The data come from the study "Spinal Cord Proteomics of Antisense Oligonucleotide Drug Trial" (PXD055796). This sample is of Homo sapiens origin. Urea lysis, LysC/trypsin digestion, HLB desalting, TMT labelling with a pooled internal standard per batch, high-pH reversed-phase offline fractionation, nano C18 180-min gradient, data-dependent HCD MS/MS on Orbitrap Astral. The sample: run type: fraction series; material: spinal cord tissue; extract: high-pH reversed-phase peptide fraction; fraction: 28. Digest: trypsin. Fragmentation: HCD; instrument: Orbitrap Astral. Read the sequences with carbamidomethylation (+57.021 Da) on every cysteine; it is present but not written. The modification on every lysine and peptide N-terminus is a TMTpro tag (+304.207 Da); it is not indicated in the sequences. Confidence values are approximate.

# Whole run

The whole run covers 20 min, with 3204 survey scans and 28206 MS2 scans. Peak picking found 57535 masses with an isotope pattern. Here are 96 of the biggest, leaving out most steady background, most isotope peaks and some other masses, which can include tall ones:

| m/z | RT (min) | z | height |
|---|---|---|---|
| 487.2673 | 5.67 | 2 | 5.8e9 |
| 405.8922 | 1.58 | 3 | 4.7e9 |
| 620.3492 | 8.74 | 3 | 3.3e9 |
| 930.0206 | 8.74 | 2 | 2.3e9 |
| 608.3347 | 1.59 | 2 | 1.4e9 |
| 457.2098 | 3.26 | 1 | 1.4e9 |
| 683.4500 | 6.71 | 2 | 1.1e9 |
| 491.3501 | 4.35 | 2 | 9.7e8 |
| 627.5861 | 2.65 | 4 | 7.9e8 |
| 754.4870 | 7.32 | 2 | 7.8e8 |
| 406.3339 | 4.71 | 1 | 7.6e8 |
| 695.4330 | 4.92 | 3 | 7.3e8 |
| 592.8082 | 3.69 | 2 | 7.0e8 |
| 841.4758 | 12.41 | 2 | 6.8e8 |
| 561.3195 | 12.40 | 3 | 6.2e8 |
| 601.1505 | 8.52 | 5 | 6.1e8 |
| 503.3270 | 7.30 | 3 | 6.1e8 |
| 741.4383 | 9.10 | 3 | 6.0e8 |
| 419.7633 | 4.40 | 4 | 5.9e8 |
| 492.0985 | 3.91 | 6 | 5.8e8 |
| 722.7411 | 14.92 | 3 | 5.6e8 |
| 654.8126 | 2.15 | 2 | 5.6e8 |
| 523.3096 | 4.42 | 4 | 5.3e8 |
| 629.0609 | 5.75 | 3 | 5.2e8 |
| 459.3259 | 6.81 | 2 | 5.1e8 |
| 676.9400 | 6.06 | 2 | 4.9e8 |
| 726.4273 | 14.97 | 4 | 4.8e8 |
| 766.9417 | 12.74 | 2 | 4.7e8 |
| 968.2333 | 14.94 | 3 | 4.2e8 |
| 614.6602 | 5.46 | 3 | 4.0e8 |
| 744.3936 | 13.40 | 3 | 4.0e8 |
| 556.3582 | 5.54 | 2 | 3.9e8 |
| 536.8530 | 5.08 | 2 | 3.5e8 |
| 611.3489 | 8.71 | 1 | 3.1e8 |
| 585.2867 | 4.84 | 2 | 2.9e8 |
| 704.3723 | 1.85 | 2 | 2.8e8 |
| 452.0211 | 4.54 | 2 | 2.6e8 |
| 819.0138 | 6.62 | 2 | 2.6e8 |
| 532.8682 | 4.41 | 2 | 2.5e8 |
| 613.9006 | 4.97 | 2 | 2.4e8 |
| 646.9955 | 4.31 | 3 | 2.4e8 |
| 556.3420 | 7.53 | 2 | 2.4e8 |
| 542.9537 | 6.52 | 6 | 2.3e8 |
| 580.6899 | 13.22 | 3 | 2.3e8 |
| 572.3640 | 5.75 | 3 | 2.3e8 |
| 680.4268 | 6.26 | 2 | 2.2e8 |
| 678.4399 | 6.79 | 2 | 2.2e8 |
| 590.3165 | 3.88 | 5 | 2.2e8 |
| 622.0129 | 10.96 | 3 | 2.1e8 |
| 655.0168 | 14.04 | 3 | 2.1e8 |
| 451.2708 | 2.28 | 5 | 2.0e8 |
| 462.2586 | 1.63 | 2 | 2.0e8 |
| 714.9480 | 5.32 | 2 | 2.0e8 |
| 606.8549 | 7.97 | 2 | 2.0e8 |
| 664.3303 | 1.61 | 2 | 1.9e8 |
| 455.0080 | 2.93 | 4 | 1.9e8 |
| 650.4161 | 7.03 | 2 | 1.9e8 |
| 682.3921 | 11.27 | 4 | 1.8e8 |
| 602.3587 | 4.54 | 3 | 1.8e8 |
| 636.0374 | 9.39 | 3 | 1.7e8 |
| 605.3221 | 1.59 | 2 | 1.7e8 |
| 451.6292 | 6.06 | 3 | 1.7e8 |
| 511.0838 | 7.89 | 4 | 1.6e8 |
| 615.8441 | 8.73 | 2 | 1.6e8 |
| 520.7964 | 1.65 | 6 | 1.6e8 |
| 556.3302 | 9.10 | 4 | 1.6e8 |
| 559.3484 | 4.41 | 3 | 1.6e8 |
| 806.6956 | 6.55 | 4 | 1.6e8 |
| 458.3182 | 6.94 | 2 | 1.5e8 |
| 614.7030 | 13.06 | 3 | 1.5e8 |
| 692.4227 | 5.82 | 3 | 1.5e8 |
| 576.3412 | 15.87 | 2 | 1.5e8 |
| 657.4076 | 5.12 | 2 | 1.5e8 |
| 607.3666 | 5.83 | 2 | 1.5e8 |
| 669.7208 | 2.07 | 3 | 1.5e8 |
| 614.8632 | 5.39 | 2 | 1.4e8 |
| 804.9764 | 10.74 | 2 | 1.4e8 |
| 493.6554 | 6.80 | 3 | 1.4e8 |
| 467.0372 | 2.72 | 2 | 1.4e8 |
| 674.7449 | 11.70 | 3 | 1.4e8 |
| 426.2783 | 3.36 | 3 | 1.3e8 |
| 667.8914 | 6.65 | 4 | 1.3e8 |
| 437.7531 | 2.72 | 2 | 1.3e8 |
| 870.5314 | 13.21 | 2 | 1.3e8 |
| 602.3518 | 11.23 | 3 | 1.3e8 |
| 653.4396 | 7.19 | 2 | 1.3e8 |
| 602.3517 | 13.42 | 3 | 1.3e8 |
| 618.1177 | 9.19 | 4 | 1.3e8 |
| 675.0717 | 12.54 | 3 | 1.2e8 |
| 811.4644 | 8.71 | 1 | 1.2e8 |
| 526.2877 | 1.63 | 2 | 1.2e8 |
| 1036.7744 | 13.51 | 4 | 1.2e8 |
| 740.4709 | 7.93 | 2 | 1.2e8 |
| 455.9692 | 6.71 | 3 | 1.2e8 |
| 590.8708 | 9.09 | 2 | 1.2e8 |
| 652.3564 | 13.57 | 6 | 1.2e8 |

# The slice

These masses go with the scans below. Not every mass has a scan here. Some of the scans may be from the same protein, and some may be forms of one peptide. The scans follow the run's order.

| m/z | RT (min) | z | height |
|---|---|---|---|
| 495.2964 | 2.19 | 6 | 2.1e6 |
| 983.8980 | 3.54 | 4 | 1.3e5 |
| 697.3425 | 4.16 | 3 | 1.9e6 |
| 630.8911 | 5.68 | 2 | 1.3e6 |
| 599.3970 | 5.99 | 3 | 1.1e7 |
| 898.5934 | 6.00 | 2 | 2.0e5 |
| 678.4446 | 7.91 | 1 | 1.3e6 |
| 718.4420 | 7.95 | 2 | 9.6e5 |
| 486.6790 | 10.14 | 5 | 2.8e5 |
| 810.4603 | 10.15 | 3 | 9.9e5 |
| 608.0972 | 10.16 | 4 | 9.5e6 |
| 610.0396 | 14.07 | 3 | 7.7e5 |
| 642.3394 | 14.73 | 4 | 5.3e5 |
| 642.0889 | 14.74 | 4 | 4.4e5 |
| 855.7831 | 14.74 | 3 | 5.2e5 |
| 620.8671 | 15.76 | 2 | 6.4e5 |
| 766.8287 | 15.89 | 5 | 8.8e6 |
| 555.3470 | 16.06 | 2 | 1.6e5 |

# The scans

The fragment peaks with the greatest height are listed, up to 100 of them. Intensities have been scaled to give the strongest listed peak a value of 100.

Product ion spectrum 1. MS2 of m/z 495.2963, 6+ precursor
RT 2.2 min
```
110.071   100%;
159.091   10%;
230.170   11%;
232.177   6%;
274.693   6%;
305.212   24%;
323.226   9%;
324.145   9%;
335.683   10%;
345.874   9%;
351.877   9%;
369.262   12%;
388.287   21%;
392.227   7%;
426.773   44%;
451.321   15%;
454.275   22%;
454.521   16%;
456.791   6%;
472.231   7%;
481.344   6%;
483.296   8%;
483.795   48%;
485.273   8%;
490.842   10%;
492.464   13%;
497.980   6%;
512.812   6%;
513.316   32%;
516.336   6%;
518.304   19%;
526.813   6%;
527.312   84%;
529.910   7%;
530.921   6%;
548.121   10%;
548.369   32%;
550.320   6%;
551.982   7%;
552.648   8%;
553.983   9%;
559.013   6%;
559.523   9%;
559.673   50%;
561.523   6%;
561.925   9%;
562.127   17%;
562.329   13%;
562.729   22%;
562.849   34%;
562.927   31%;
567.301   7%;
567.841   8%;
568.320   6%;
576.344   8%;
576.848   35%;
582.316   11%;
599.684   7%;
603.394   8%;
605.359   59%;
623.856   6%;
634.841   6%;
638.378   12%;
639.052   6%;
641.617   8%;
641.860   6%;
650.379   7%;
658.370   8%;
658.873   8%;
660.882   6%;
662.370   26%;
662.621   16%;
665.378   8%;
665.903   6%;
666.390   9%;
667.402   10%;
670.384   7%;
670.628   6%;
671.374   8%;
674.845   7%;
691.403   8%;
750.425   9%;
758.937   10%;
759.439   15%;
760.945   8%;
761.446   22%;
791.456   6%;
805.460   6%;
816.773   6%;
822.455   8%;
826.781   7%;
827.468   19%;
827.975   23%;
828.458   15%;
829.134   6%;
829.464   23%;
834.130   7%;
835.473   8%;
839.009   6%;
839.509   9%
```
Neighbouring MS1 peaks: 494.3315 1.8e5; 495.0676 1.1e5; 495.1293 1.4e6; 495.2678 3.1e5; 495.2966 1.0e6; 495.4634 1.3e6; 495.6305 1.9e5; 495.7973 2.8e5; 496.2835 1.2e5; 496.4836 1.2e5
Ranking:
  KDNSVHWERPQKPK picked at isotope +1 | very strong
Explained peaks: y1+ = 451.321, y2+ = 548.369, y2++ = 274.693, y3++ = 490.842, y5++ = 603.394, y8++ = 839.009, y8+++ = 559.673, y9+++ = 605.359, y10+++ = 638.378, y11+++ = 667.402, b1++ = 369.262, b2++ = 426.773, b3++ = 483.795, b4++ = 527.312, b5++ = 576.848, b4-H2O++ = 518.304, b5-H2O++ = 567.841, internal-WER = 472.231, imm. H = 110.071, imm. W = 159.091, cleaved tag = 305.212, y8++ iso1 = 839.509

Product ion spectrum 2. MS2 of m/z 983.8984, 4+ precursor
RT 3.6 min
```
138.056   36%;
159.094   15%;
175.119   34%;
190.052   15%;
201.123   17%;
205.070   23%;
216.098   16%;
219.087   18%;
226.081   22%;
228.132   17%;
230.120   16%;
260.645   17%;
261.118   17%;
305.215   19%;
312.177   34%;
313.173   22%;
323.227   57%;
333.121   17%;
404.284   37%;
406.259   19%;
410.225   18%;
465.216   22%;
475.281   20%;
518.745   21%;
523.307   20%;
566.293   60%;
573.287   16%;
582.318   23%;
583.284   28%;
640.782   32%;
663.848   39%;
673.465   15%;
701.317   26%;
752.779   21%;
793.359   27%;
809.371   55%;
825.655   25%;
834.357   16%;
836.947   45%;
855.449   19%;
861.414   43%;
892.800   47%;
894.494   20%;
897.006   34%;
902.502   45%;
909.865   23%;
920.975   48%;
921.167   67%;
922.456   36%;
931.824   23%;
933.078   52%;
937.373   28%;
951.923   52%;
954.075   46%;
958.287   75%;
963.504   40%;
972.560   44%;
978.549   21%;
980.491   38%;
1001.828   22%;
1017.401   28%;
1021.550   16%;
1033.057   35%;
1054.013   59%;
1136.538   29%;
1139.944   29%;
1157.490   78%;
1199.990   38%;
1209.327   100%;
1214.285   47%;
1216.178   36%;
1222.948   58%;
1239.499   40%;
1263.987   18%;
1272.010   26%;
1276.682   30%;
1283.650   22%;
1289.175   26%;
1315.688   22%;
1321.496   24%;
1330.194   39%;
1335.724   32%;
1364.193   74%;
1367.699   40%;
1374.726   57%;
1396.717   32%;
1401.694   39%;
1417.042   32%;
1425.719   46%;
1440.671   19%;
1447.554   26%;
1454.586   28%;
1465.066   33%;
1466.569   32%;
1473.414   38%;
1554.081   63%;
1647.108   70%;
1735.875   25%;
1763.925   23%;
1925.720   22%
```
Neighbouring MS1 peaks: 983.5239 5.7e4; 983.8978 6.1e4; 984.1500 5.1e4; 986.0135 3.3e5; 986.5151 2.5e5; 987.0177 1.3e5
Ranking:
  TCQDINECETTNECREDEM[+15.9949]CWNYHGGFR picked at isotope +1 | moderate
Explained peaks: y1+ = 175.119, y5+ = 573.287, y8++ = 518.745, y19++ = 1239.499, b1+ = 406.259, b2+ = 566.293, b4+ = 809.371, b5+ = 922.456, y11-H2O+ = 1454.586, imm. W = 159.094, cleaved tag = 305.215

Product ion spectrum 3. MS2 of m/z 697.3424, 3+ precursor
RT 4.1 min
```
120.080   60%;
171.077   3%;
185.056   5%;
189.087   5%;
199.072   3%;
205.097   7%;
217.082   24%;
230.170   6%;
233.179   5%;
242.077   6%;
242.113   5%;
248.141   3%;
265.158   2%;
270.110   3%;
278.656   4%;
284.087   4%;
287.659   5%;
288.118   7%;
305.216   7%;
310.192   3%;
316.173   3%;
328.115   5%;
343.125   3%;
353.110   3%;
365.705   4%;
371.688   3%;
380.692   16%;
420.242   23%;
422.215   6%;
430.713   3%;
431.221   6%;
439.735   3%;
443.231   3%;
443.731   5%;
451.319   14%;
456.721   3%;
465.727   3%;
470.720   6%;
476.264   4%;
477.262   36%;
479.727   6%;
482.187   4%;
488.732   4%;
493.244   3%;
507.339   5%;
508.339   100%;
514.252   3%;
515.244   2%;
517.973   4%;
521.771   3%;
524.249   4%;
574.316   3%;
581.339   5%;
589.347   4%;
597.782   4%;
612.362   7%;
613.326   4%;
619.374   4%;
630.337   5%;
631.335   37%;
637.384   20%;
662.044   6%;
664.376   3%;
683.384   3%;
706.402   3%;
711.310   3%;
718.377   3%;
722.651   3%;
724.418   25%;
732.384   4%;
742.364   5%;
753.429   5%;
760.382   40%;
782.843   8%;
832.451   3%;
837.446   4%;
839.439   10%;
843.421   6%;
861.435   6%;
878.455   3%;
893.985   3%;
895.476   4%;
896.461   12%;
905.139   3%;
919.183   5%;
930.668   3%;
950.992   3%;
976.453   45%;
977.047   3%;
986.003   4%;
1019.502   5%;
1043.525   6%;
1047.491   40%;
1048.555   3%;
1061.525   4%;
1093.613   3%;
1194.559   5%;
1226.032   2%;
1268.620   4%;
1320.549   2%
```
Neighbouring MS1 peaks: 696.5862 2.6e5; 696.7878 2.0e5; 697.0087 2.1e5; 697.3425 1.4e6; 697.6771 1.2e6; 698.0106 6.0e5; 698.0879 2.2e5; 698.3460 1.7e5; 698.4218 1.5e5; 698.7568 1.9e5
Ranking:
  DGPGETDAFGN[+0.9840]SEGK | very strong
Explained peaks: y1+ = 451.319, y2+ = 508.339, y3+ = 637.384, y4+ = 724.418, y5+ = 839.439, y6+ = 896.461, y7+ = 1043.525, b1+ = 420.242, b2+ = 477.262, b3+ = 574.316, b4+ = 631.335, b5+ = 760.382, b6+ = 861.435, b7+ = 976.453, b8+ = 1047.491, b9+ = 1194.559, y3-H2O+ = 619.374, y3-H2O++ = 310.192, y4-H2O+ = 706.402, y6-H2O+ = 878.455, y6-H2O++ = 439.735, b4-H2O+ = 613.326, b5-H2O+ = 742.364, b6-H2O+ = 843.421, a5+ = 732.384, a8+ = 1019.502, internal-TD-CO = 189.087, internal-TD-H2O = 199.072, internal-FG = 205.097, internal-TD = 217.082, internal-GET-H2O = 270.110, internal-GET = 288.118, imm. F = 120.080, cleaved tag = 305.216

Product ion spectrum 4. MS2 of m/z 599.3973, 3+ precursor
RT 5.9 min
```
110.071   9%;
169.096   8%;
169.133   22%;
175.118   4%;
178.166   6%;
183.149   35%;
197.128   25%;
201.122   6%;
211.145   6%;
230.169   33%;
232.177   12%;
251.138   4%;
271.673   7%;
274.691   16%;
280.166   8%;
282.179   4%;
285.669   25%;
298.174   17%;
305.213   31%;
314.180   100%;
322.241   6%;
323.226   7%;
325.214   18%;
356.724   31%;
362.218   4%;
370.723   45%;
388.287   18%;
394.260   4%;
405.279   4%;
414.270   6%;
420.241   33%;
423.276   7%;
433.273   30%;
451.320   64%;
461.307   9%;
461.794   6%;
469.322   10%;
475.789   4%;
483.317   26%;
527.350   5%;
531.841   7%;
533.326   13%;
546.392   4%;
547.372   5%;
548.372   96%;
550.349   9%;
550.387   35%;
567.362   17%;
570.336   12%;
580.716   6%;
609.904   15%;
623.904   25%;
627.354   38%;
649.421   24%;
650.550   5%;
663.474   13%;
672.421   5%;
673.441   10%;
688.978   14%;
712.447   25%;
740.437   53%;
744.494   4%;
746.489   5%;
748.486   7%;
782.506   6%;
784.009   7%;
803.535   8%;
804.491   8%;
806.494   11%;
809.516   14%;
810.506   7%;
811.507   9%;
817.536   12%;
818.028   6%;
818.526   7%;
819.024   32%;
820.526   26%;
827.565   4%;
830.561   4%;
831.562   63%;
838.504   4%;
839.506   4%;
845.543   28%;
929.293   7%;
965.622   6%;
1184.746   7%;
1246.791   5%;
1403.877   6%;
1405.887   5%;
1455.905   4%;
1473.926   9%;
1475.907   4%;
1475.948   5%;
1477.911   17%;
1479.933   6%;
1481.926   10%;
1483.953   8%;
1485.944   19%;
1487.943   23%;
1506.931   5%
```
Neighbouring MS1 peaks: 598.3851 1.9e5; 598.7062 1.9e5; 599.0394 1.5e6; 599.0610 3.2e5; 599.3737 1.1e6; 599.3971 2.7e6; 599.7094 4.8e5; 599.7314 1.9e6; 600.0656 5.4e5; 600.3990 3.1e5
Ranking:
  DLKPAIVK | very strong
Explained peaks: y1+ = 451.320, y2+ = 550.387, y3+ = 663.474, y5+ = 831.562, y7++ = 688.978, b1+ = 420.241, b2+ = 533.326, b3+ = 965.622, b3++ = 483.317, b4++ = 531.841, b5++ = 567.362, b6+ = 1246.791, b6++ = 623.904, b7++ = 673.441, internal-PAI = 282.179, cleaved tag = 305.213

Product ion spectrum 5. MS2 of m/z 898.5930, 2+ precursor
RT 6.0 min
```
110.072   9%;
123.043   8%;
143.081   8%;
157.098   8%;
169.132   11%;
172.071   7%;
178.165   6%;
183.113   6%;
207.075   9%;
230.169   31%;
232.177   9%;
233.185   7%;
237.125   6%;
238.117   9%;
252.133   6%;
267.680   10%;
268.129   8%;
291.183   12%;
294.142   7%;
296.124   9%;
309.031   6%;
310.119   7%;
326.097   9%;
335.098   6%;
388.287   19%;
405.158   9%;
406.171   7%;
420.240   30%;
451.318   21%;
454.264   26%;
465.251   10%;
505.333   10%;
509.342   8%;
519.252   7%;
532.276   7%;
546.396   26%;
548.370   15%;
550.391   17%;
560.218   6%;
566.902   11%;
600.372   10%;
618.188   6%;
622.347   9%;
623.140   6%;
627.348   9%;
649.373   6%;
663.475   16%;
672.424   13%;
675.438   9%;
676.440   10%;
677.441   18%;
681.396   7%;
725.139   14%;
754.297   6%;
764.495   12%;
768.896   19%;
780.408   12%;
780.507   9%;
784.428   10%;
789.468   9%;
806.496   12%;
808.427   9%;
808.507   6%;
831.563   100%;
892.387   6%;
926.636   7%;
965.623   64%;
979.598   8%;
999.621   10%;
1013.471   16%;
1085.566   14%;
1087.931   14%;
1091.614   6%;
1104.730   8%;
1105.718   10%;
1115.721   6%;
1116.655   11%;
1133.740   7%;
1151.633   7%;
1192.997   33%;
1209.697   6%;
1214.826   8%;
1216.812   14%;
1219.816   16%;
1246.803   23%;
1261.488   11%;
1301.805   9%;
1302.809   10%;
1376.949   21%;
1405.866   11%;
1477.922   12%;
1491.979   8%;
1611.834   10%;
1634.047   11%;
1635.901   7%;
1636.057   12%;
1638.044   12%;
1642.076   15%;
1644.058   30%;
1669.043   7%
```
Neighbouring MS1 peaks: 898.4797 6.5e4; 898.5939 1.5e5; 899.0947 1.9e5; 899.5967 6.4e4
The same neutral mass as scan 4, at another charge and at about the same time. Recurring here: scan 4's b1+, b3+, b6+, y1+, y2+, y3+ and y5+.
Ranking:
  DLKPAIVK | strong
Explained peaks: y1+ = 451.318, y2+ = 550.391, y3+ = 663.475, y5+ = 831.563, y7+ = 1376.949, b1+ = 420.240, b3+ = 965.623, b5+ = 1133.740, b6+ = 1246.803, b5-H2O+ = 1115.721, a2+ = 505.333, a5+ = 1105.718

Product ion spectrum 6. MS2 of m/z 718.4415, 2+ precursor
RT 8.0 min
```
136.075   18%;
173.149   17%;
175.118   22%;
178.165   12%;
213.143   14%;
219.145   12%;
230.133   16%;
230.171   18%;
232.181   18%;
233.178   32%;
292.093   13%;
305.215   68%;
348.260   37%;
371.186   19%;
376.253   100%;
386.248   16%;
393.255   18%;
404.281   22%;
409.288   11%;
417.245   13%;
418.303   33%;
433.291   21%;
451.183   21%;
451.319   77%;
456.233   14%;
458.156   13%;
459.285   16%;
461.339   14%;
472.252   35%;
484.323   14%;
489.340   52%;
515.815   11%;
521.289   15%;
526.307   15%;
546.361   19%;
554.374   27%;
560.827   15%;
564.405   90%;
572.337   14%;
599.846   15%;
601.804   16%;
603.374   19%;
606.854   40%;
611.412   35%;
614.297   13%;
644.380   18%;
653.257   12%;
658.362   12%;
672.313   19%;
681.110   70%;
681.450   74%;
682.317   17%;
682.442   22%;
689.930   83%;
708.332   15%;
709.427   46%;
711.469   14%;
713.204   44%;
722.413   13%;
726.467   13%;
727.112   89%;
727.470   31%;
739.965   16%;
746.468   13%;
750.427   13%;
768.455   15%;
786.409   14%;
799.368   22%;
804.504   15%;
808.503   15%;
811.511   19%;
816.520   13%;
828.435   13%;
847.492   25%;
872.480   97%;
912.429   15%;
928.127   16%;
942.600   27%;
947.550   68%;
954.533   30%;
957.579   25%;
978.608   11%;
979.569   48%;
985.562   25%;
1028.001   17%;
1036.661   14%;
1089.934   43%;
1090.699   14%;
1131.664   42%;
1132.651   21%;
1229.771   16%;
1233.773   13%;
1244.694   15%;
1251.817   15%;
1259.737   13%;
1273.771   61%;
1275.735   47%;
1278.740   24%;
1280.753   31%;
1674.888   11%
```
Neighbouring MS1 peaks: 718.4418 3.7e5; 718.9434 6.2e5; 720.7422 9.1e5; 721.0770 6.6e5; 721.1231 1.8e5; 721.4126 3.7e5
Ranking:
  AIGYYLK | very strong
Explained peaks: y1+ = 451.319, y2+ = 564.405, y3+ = 727.470, y5+ = 947.550, b1+ = 376.253, b2+ = 489.340, b3+ = 546.361, b4+ = 709.427, b5+ = 872.480, b6+ = 985.562, a1+ = 348.260, a2+ = 461.339, a6+ = 957.579, imm. Y = 136.075, cleaved tag = 305.215

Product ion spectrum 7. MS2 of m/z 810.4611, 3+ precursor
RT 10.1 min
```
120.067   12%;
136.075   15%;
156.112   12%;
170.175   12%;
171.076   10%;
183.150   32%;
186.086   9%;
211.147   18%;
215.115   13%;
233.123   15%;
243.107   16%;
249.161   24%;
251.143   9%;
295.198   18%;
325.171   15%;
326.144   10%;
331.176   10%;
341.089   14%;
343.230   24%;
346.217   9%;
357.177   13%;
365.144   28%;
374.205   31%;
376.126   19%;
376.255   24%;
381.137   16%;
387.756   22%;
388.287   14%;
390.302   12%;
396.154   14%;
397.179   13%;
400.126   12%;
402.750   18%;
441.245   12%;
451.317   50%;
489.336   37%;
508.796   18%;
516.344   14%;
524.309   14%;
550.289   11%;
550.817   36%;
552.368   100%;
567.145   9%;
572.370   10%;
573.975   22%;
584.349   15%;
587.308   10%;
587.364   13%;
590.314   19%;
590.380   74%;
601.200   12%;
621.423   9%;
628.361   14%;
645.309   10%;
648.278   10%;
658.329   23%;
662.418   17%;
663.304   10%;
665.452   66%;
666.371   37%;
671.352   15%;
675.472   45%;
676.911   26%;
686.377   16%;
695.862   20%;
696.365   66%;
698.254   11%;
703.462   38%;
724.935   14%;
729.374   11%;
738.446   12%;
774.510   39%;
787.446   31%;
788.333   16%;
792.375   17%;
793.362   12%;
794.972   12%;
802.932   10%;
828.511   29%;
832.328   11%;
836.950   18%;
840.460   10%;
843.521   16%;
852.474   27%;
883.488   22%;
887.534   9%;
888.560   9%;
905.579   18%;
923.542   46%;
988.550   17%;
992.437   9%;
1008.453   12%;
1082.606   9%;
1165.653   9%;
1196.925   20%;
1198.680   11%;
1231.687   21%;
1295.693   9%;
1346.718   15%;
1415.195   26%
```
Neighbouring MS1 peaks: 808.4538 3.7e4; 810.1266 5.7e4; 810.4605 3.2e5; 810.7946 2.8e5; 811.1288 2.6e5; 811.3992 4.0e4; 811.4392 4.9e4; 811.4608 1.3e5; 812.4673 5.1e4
Ranking:
  AITIANQTNCPLYITK | very strong
Explained peaks: y1+ = 451.317, y2+ = 552.368, y3+ = 665.452, y4+ = 828.511, y7+ = 1198.680, b1+ = 376.255, b2+ = 489.336, b3+ = 590.380, b4+ = 703.462, b5+ = 774.510, b6+ = 888.560, b9+ = 1231.687, y8-NH3+ = 1295.693, b3-H2O+ = 572.370, a4+ = 675.472, internal-PLY = 374.205, internal-TNC = 376.126, imm. Y = 136.075

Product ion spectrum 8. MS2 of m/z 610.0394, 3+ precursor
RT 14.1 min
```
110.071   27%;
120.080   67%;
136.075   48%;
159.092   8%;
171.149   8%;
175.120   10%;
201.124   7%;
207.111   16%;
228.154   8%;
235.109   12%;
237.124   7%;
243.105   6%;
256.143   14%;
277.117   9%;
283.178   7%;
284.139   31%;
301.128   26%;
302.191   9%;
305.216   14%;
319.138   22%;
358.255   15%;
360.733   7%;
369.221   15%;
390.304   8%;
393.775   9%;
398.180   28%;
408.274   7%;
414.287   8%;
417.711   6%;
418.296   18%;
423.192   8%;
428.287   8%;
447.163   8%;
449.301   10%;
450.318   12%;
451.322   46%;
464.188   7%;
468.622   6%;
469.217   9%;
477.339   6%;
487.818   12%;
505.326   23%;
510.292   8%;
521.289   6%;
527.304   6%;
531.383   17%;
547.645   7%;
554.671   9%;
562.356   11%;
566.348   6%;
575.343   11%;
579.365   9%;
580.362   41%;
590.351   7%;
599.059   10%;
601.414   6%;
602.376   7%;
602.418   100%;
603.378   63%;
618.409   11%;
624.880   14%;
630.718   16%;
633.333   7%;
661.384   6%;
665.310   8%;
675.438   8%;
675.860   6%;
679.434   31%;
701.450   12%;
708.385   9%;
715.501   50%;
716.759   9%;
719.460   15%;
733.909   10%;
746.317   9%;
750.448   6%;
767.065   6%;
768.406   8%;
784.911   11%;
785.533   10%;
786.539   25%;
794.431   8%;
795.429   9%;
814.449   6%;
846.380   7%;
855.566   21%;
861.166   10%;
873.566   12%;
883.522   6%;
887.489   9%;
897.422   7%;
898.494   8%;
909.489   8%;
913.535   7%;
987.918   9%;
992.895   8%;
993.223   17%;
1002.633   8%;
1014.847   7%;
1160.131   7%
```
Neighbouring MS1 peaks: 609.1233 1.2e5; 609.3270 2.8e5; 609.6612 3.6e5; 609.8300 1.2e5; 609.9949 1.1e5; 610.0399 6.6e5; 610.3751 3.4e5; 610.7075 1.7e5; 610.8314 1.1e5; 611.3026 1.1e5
Ranking:
  ILALASFEVEK | very strong
Explained peaks: y1+ = 451.322, y2+ = 580.362, y3+ = 679.434, b1+ = 418.296, b2+ = 531.383, b3+ = 602.418, b4+ = 715.501, b5+ = 786.539, b6+ = 873.566, y2-H2O+ = 562.356, b6-H2O+ = 855.566, b7-H2O+ = 1002.633, a1+ = 390.304, imm. F = 120.080, cleaved tag = 305.216

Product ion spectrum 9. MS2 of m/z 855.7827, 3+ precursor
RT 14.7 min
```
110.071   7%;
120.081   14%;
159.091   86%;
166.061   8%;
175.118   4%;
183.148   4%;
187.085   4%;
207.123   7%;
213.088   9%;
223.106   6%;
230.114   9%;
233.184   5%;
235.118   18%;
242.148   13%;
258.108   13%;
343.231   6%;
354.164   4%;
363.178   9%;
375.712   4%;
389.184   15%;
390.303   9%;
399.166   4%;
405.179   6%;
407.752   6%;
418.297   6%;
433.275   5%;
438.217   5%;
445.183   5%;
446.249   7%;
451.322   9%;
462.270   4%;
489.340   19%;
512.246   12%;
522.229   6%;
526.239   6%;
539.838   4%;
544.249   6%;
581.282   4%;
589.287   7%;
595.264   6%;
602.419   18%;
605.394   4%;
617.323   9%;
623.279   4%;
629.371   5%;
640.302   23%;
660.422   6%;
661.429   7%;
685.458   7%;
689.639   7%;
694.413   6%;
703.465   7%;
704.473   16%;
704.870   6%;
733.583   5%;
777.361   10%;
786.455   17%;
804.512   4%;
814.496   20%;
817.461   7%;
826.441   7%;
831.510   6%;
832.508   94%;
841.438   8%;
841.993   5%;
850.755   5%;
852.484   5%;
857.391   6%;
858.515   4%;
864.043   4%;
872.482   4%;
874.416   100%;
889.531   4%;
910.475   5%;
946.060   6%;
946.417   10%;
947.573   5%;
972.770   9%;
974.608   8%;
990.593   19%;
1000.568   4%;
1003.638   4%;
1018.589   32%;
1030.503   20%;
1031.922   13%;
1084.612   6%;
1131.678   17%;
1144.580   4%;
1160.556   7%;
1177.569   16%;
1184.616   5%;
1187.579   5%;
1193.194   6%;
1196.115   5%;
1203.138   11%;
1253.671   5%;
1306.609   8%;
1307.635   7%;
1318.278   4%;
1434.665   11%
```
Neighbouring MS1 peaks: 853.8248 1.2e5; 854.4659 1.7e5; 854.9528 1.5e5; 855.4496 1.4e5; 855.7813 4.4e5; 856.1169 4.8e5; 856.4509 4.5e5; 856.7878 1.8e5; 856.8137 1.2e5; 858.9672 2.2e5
Ranking:
  LALTEWLQEFGVPHQYSSR | very strong
Explained peaks: y1+ = 175.118, y4+ = 512.246, y5+ = 640.302, y6+ = 777.361, y6++ = 389.184, y7+ = 874.416, y9+ = 1030.503, y10+ = 1177.569, y10++ = 589.287, y11+ = 1306.609, y12+ = 1434.665, b1+ = 418.297, b2+ = 489.340, b3+ = 602.419, b4+ = 703.465, b5+ = 832.508, b6+ = 1018.589, b7+ = 1131.678, b18++ = 1196.115, y5-NH3+ = 623.279, y7-NH3+ = 857.391, y10-NH3+ = 1160.556, b4-H2O+ = 685.458, b5-H2O+ = 814.496, b6-H2O+ = 1000.568, a1+ = 390.303, a5+ = 804.512, a6+ = 990.593, internal-PH-CO = 207.123, internal-QE-CO = 230.114, internal-PH = 235.118, internal-LQ = 242.148, internal-QE = 258.108, internal-PHQ = 363.178, internal-PHQY = 526.239, imm. H = 110.071, imm. F = 120.081, imm. W = 159.091

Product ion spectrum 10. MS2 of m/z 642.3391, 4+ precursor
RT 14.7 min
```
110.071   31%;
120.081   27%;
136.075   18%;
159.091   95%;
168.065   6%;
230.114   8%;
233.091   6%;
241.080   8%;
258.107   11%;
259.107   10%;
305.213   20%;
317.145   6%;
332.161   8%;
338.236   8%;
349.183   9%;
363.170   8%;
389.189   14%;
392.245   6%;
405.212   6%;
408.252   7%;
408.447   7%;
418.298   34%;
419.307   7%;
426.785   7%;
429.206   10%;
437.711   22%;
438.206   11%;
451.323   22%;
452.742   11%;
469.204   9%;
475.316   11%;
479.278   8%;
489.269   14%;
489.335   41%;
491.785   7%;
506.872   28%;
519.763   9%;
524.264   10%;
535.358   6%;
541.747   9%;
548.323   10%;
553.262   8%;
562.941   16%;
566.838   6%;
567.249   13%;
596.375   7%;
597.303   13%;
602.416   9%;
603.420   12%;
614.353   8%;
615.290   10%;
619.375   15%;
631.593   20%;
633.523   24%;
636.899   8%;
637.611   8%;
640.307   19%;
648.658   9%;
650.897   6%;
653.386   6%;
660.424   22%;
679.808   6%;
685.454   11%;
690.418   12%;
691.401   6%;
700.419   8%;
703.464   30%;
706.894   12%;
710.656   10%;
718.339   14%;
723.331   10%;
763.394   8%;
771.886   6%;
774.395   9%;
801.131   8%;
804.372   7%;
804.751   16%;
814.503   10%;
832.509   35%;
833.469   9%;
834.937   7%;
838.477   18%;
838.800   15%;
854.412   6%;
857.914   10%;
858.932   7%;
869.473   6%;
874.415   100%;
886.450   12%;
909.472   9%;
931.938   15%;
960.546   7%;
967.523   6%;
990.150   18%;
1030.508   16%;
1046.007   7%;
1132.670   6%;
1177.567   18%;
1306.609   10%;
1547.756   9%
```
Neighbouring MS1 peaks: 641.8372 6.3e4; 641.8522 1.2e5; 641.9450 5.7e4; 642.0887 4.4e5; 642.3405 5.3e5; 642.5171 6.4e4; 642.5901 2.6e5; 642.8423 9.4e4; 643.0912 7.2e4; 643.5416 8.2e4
Ranking:
  LALTEWLQEFGVPHQYSSR picked at isotope +1 | very strong
Explained peaks: y3+ = 349.183, y5+ = 640.307, y6++ = 389.189, y7+ = 874.415, y7++ = 437.711, y9+ = 1030.508, y10+ = 1177.567, y11+ = 1306.609, y13+ = 1547.756, y13++ = 774.395, y15++ = 931.938, b1+ = 418.298, b2+ = 489.335, b3+ = 602.416, b4+ = 703.464, b5+ = 832.509, y3-NH3+ = 332.161, y7-NH3++ = 429.206, b4-H2O+ = 685.454, b5-H2O+ = 814.503, internal-QE-CO = 230.114, internal-QE = 258.107, imm. H = 110.071, imm. F = 120.081, imm. Y = 136.075, imm. W = 159.091, cleaved tag = 305.213, b3+ iso1 = 603.420

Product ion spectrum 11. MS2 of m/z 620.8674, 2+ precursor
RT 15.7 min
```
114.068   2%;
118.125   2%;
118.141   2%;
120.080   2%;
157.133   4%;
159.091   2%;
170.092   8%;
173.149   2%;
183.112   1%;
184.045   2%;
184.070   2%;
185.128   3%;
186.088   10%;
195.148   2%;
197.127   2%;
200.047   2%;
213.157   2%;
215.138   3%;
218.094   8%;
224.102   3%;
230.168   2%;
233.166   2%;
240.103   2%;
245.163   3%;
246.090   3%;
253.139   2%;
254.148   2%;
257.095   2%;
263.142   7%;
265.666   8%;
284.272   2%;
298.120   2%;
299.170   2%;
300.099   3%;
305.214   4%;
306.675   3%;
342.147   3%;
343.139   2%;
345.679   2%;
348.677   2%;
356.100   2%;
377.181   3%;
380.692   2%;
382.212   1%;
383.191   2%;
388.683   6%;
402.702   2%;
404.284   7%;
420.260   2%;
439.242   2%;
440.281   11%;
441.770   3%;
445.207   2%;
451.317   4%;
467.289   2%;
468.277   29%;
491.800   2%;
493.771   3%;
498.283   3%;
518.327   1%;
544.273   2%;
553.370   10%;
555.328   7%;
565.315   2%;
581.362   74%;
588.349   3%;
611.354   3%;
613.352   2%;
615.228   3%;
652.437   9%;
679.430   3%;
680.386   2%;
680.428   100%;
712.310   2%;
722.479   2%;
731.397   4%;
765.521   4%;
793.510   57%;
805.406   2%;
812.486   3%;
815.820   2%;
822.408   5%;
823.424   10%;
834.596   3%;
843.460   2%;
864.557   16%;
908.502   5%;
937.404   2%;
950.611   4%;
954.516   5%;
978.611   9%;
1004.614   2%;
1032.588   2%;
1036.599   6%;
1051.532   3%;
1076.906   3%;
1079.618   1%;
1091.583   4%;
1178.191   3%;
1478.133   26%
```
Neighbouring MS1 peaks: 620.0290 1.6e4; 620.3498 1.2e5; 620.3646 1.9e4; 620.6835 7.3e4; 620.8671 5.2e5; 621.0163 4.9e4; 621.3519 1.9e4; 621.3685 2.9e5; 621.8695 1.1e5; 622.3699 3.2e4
Ranking:
  YLVLANML | strong
Explained peaks: y2+ = 263.142, y3+ = 377.181, b1+ = 468.277, b2+ = 581.362, b3+ = 680.428, b4+ = 793.510, b5+ = 864.557, b6+ = 978.611, y5-NH3+ = 544.273, a1+ = 440.281, a2+ = 553.370, a3+ = 652.437, a4+ = 765.521, internal-LA-CO = 157.133, internal-LA = 185.128, internal-AN = 186.088, internal-LV = 213.157, internal-NM-CO = 218.094, internal-NM = 246.090, internal-LAN = 299.170, cleaved tag = 305.214

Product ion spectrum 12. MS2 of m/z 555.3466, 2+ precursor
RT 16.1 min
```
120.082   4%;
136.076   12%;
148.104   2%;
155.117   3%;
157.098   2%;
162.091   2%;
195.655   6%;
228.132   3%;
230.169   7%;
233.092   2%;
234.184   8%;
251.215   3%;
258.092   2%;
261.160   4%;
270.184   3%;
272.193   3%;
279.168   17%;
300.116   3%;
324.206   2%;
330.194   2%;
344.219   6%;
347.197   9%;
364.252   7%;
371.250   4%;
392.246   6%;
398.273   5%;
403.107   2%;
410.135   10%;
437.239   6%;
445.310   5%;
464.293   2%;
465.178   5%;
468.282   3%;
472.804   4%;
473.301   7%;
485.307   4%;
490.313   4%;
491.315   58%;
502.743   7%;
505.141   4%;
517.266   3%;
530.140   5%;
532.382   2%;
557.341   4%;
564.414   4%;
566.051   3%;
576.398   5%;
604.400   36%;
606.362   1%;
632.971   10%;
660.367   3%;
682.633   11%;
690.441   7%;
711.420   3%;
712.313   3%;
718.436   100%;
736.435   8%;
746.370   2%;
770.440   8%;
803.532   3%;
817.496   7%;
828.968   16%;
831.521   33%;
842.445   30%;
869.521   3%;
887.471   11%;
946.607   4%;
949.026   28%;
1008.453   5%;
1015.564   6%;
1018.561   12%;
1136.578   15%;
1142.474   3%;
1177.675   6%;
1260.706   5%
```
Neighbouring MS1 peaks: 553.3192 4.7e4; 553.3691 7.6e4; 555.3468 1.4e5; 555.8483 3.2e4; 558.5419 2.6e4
Ranking:
  SVINLLF | moderate
Explained peaks: y2+ = 279.168, b1+ = 392.246, b2+ = 491.315, b3+ = 604.400, b4+ = 718.436, b5+ = 831.521, y2-H2O+ = 261.160, b2-H2O+ = 473.301, a1+ = 364.252, a3+ = 576.398, a4+ = 690.441, a5+ = 803.532, internal-IN = 228.132, imm. F = 120.082

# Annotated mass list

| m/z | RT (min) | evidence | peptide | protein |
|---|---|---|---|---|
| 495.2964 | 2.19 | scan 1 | KDNSVHWERPQKPK picked at isotope +1 | A2M |
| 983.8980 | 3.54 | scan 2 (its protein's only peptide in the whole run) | TCQDINECETTNECREDEM[+15.9949]CWNYHGGFR picked at isotope +1 (uncertain) | EFEMP1, if the peptide is right (rests on one peptide) |
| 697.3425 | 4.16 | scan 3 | DGPGETDAFGN[+0.9840]SEGK | GLS |
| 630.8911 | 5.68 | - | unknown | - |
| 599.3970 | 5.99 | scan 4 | DLKPAIVK | A2M (or a close relative) |
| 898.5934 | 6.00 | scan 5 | DLKPAIVK | A2M (or a close relative) |
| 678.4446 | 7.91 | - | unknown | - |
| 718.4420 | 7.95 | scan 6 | AIGYYLK | GLS (or a close relative) |
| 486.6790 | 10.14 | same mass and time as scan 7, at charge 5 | AITIANQTNCPLYITK | DPYSL2 |
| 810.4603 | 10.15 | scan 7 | AITIANQTNCPLYITK | DPYSL2 |
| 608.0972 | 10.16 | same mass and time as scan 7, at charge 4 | AITIANQTNCPLYITK | DPYSL2 |
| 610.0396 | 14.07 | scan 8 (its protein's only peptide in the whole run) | ILALASFEVEK | LZIC (rests on one peptide) |
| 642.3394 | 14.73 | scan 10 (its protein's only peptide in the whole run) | LALTEWLQEFGVPHQYSSR picked at isotope +1 | OGA (rests on one peptide) |
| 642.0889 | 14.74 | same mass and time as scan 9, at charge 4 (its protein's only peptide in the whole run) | LALTEWLQEFGVPHQYSSR | OGA (rests on one peptide) |
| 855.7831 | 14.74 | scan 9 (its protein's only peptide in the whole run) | LALTEWLQEFGVPHQYSSR | OGA (rests on one peptide) |
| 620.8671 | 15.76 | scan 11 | YLVLANML | COPS2 |
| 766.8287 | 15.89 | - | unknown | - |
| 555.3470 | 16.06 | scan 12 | SVINLLF (uncertain) | GLS (or a close relative), if the peptide is right |

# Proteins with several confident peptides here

- Scans 1, 4 and 5: 2 peptides of Alpha-2-macroglobulin (A2M, P01023). These scans cover residues 1177-1190 and 1441-1448 of its 1474 residues. 1 of the peptides could also come from a close relative.
- Scans 3 and 6: 2 peptides of Glutaminase kidney isoform, mitochondrial (GLS, O94925). These scans cover residues 107-121 and 390-396 of its 669 residues. 1 of the peptides could also come from a close relative. Scan 12 may belong here too.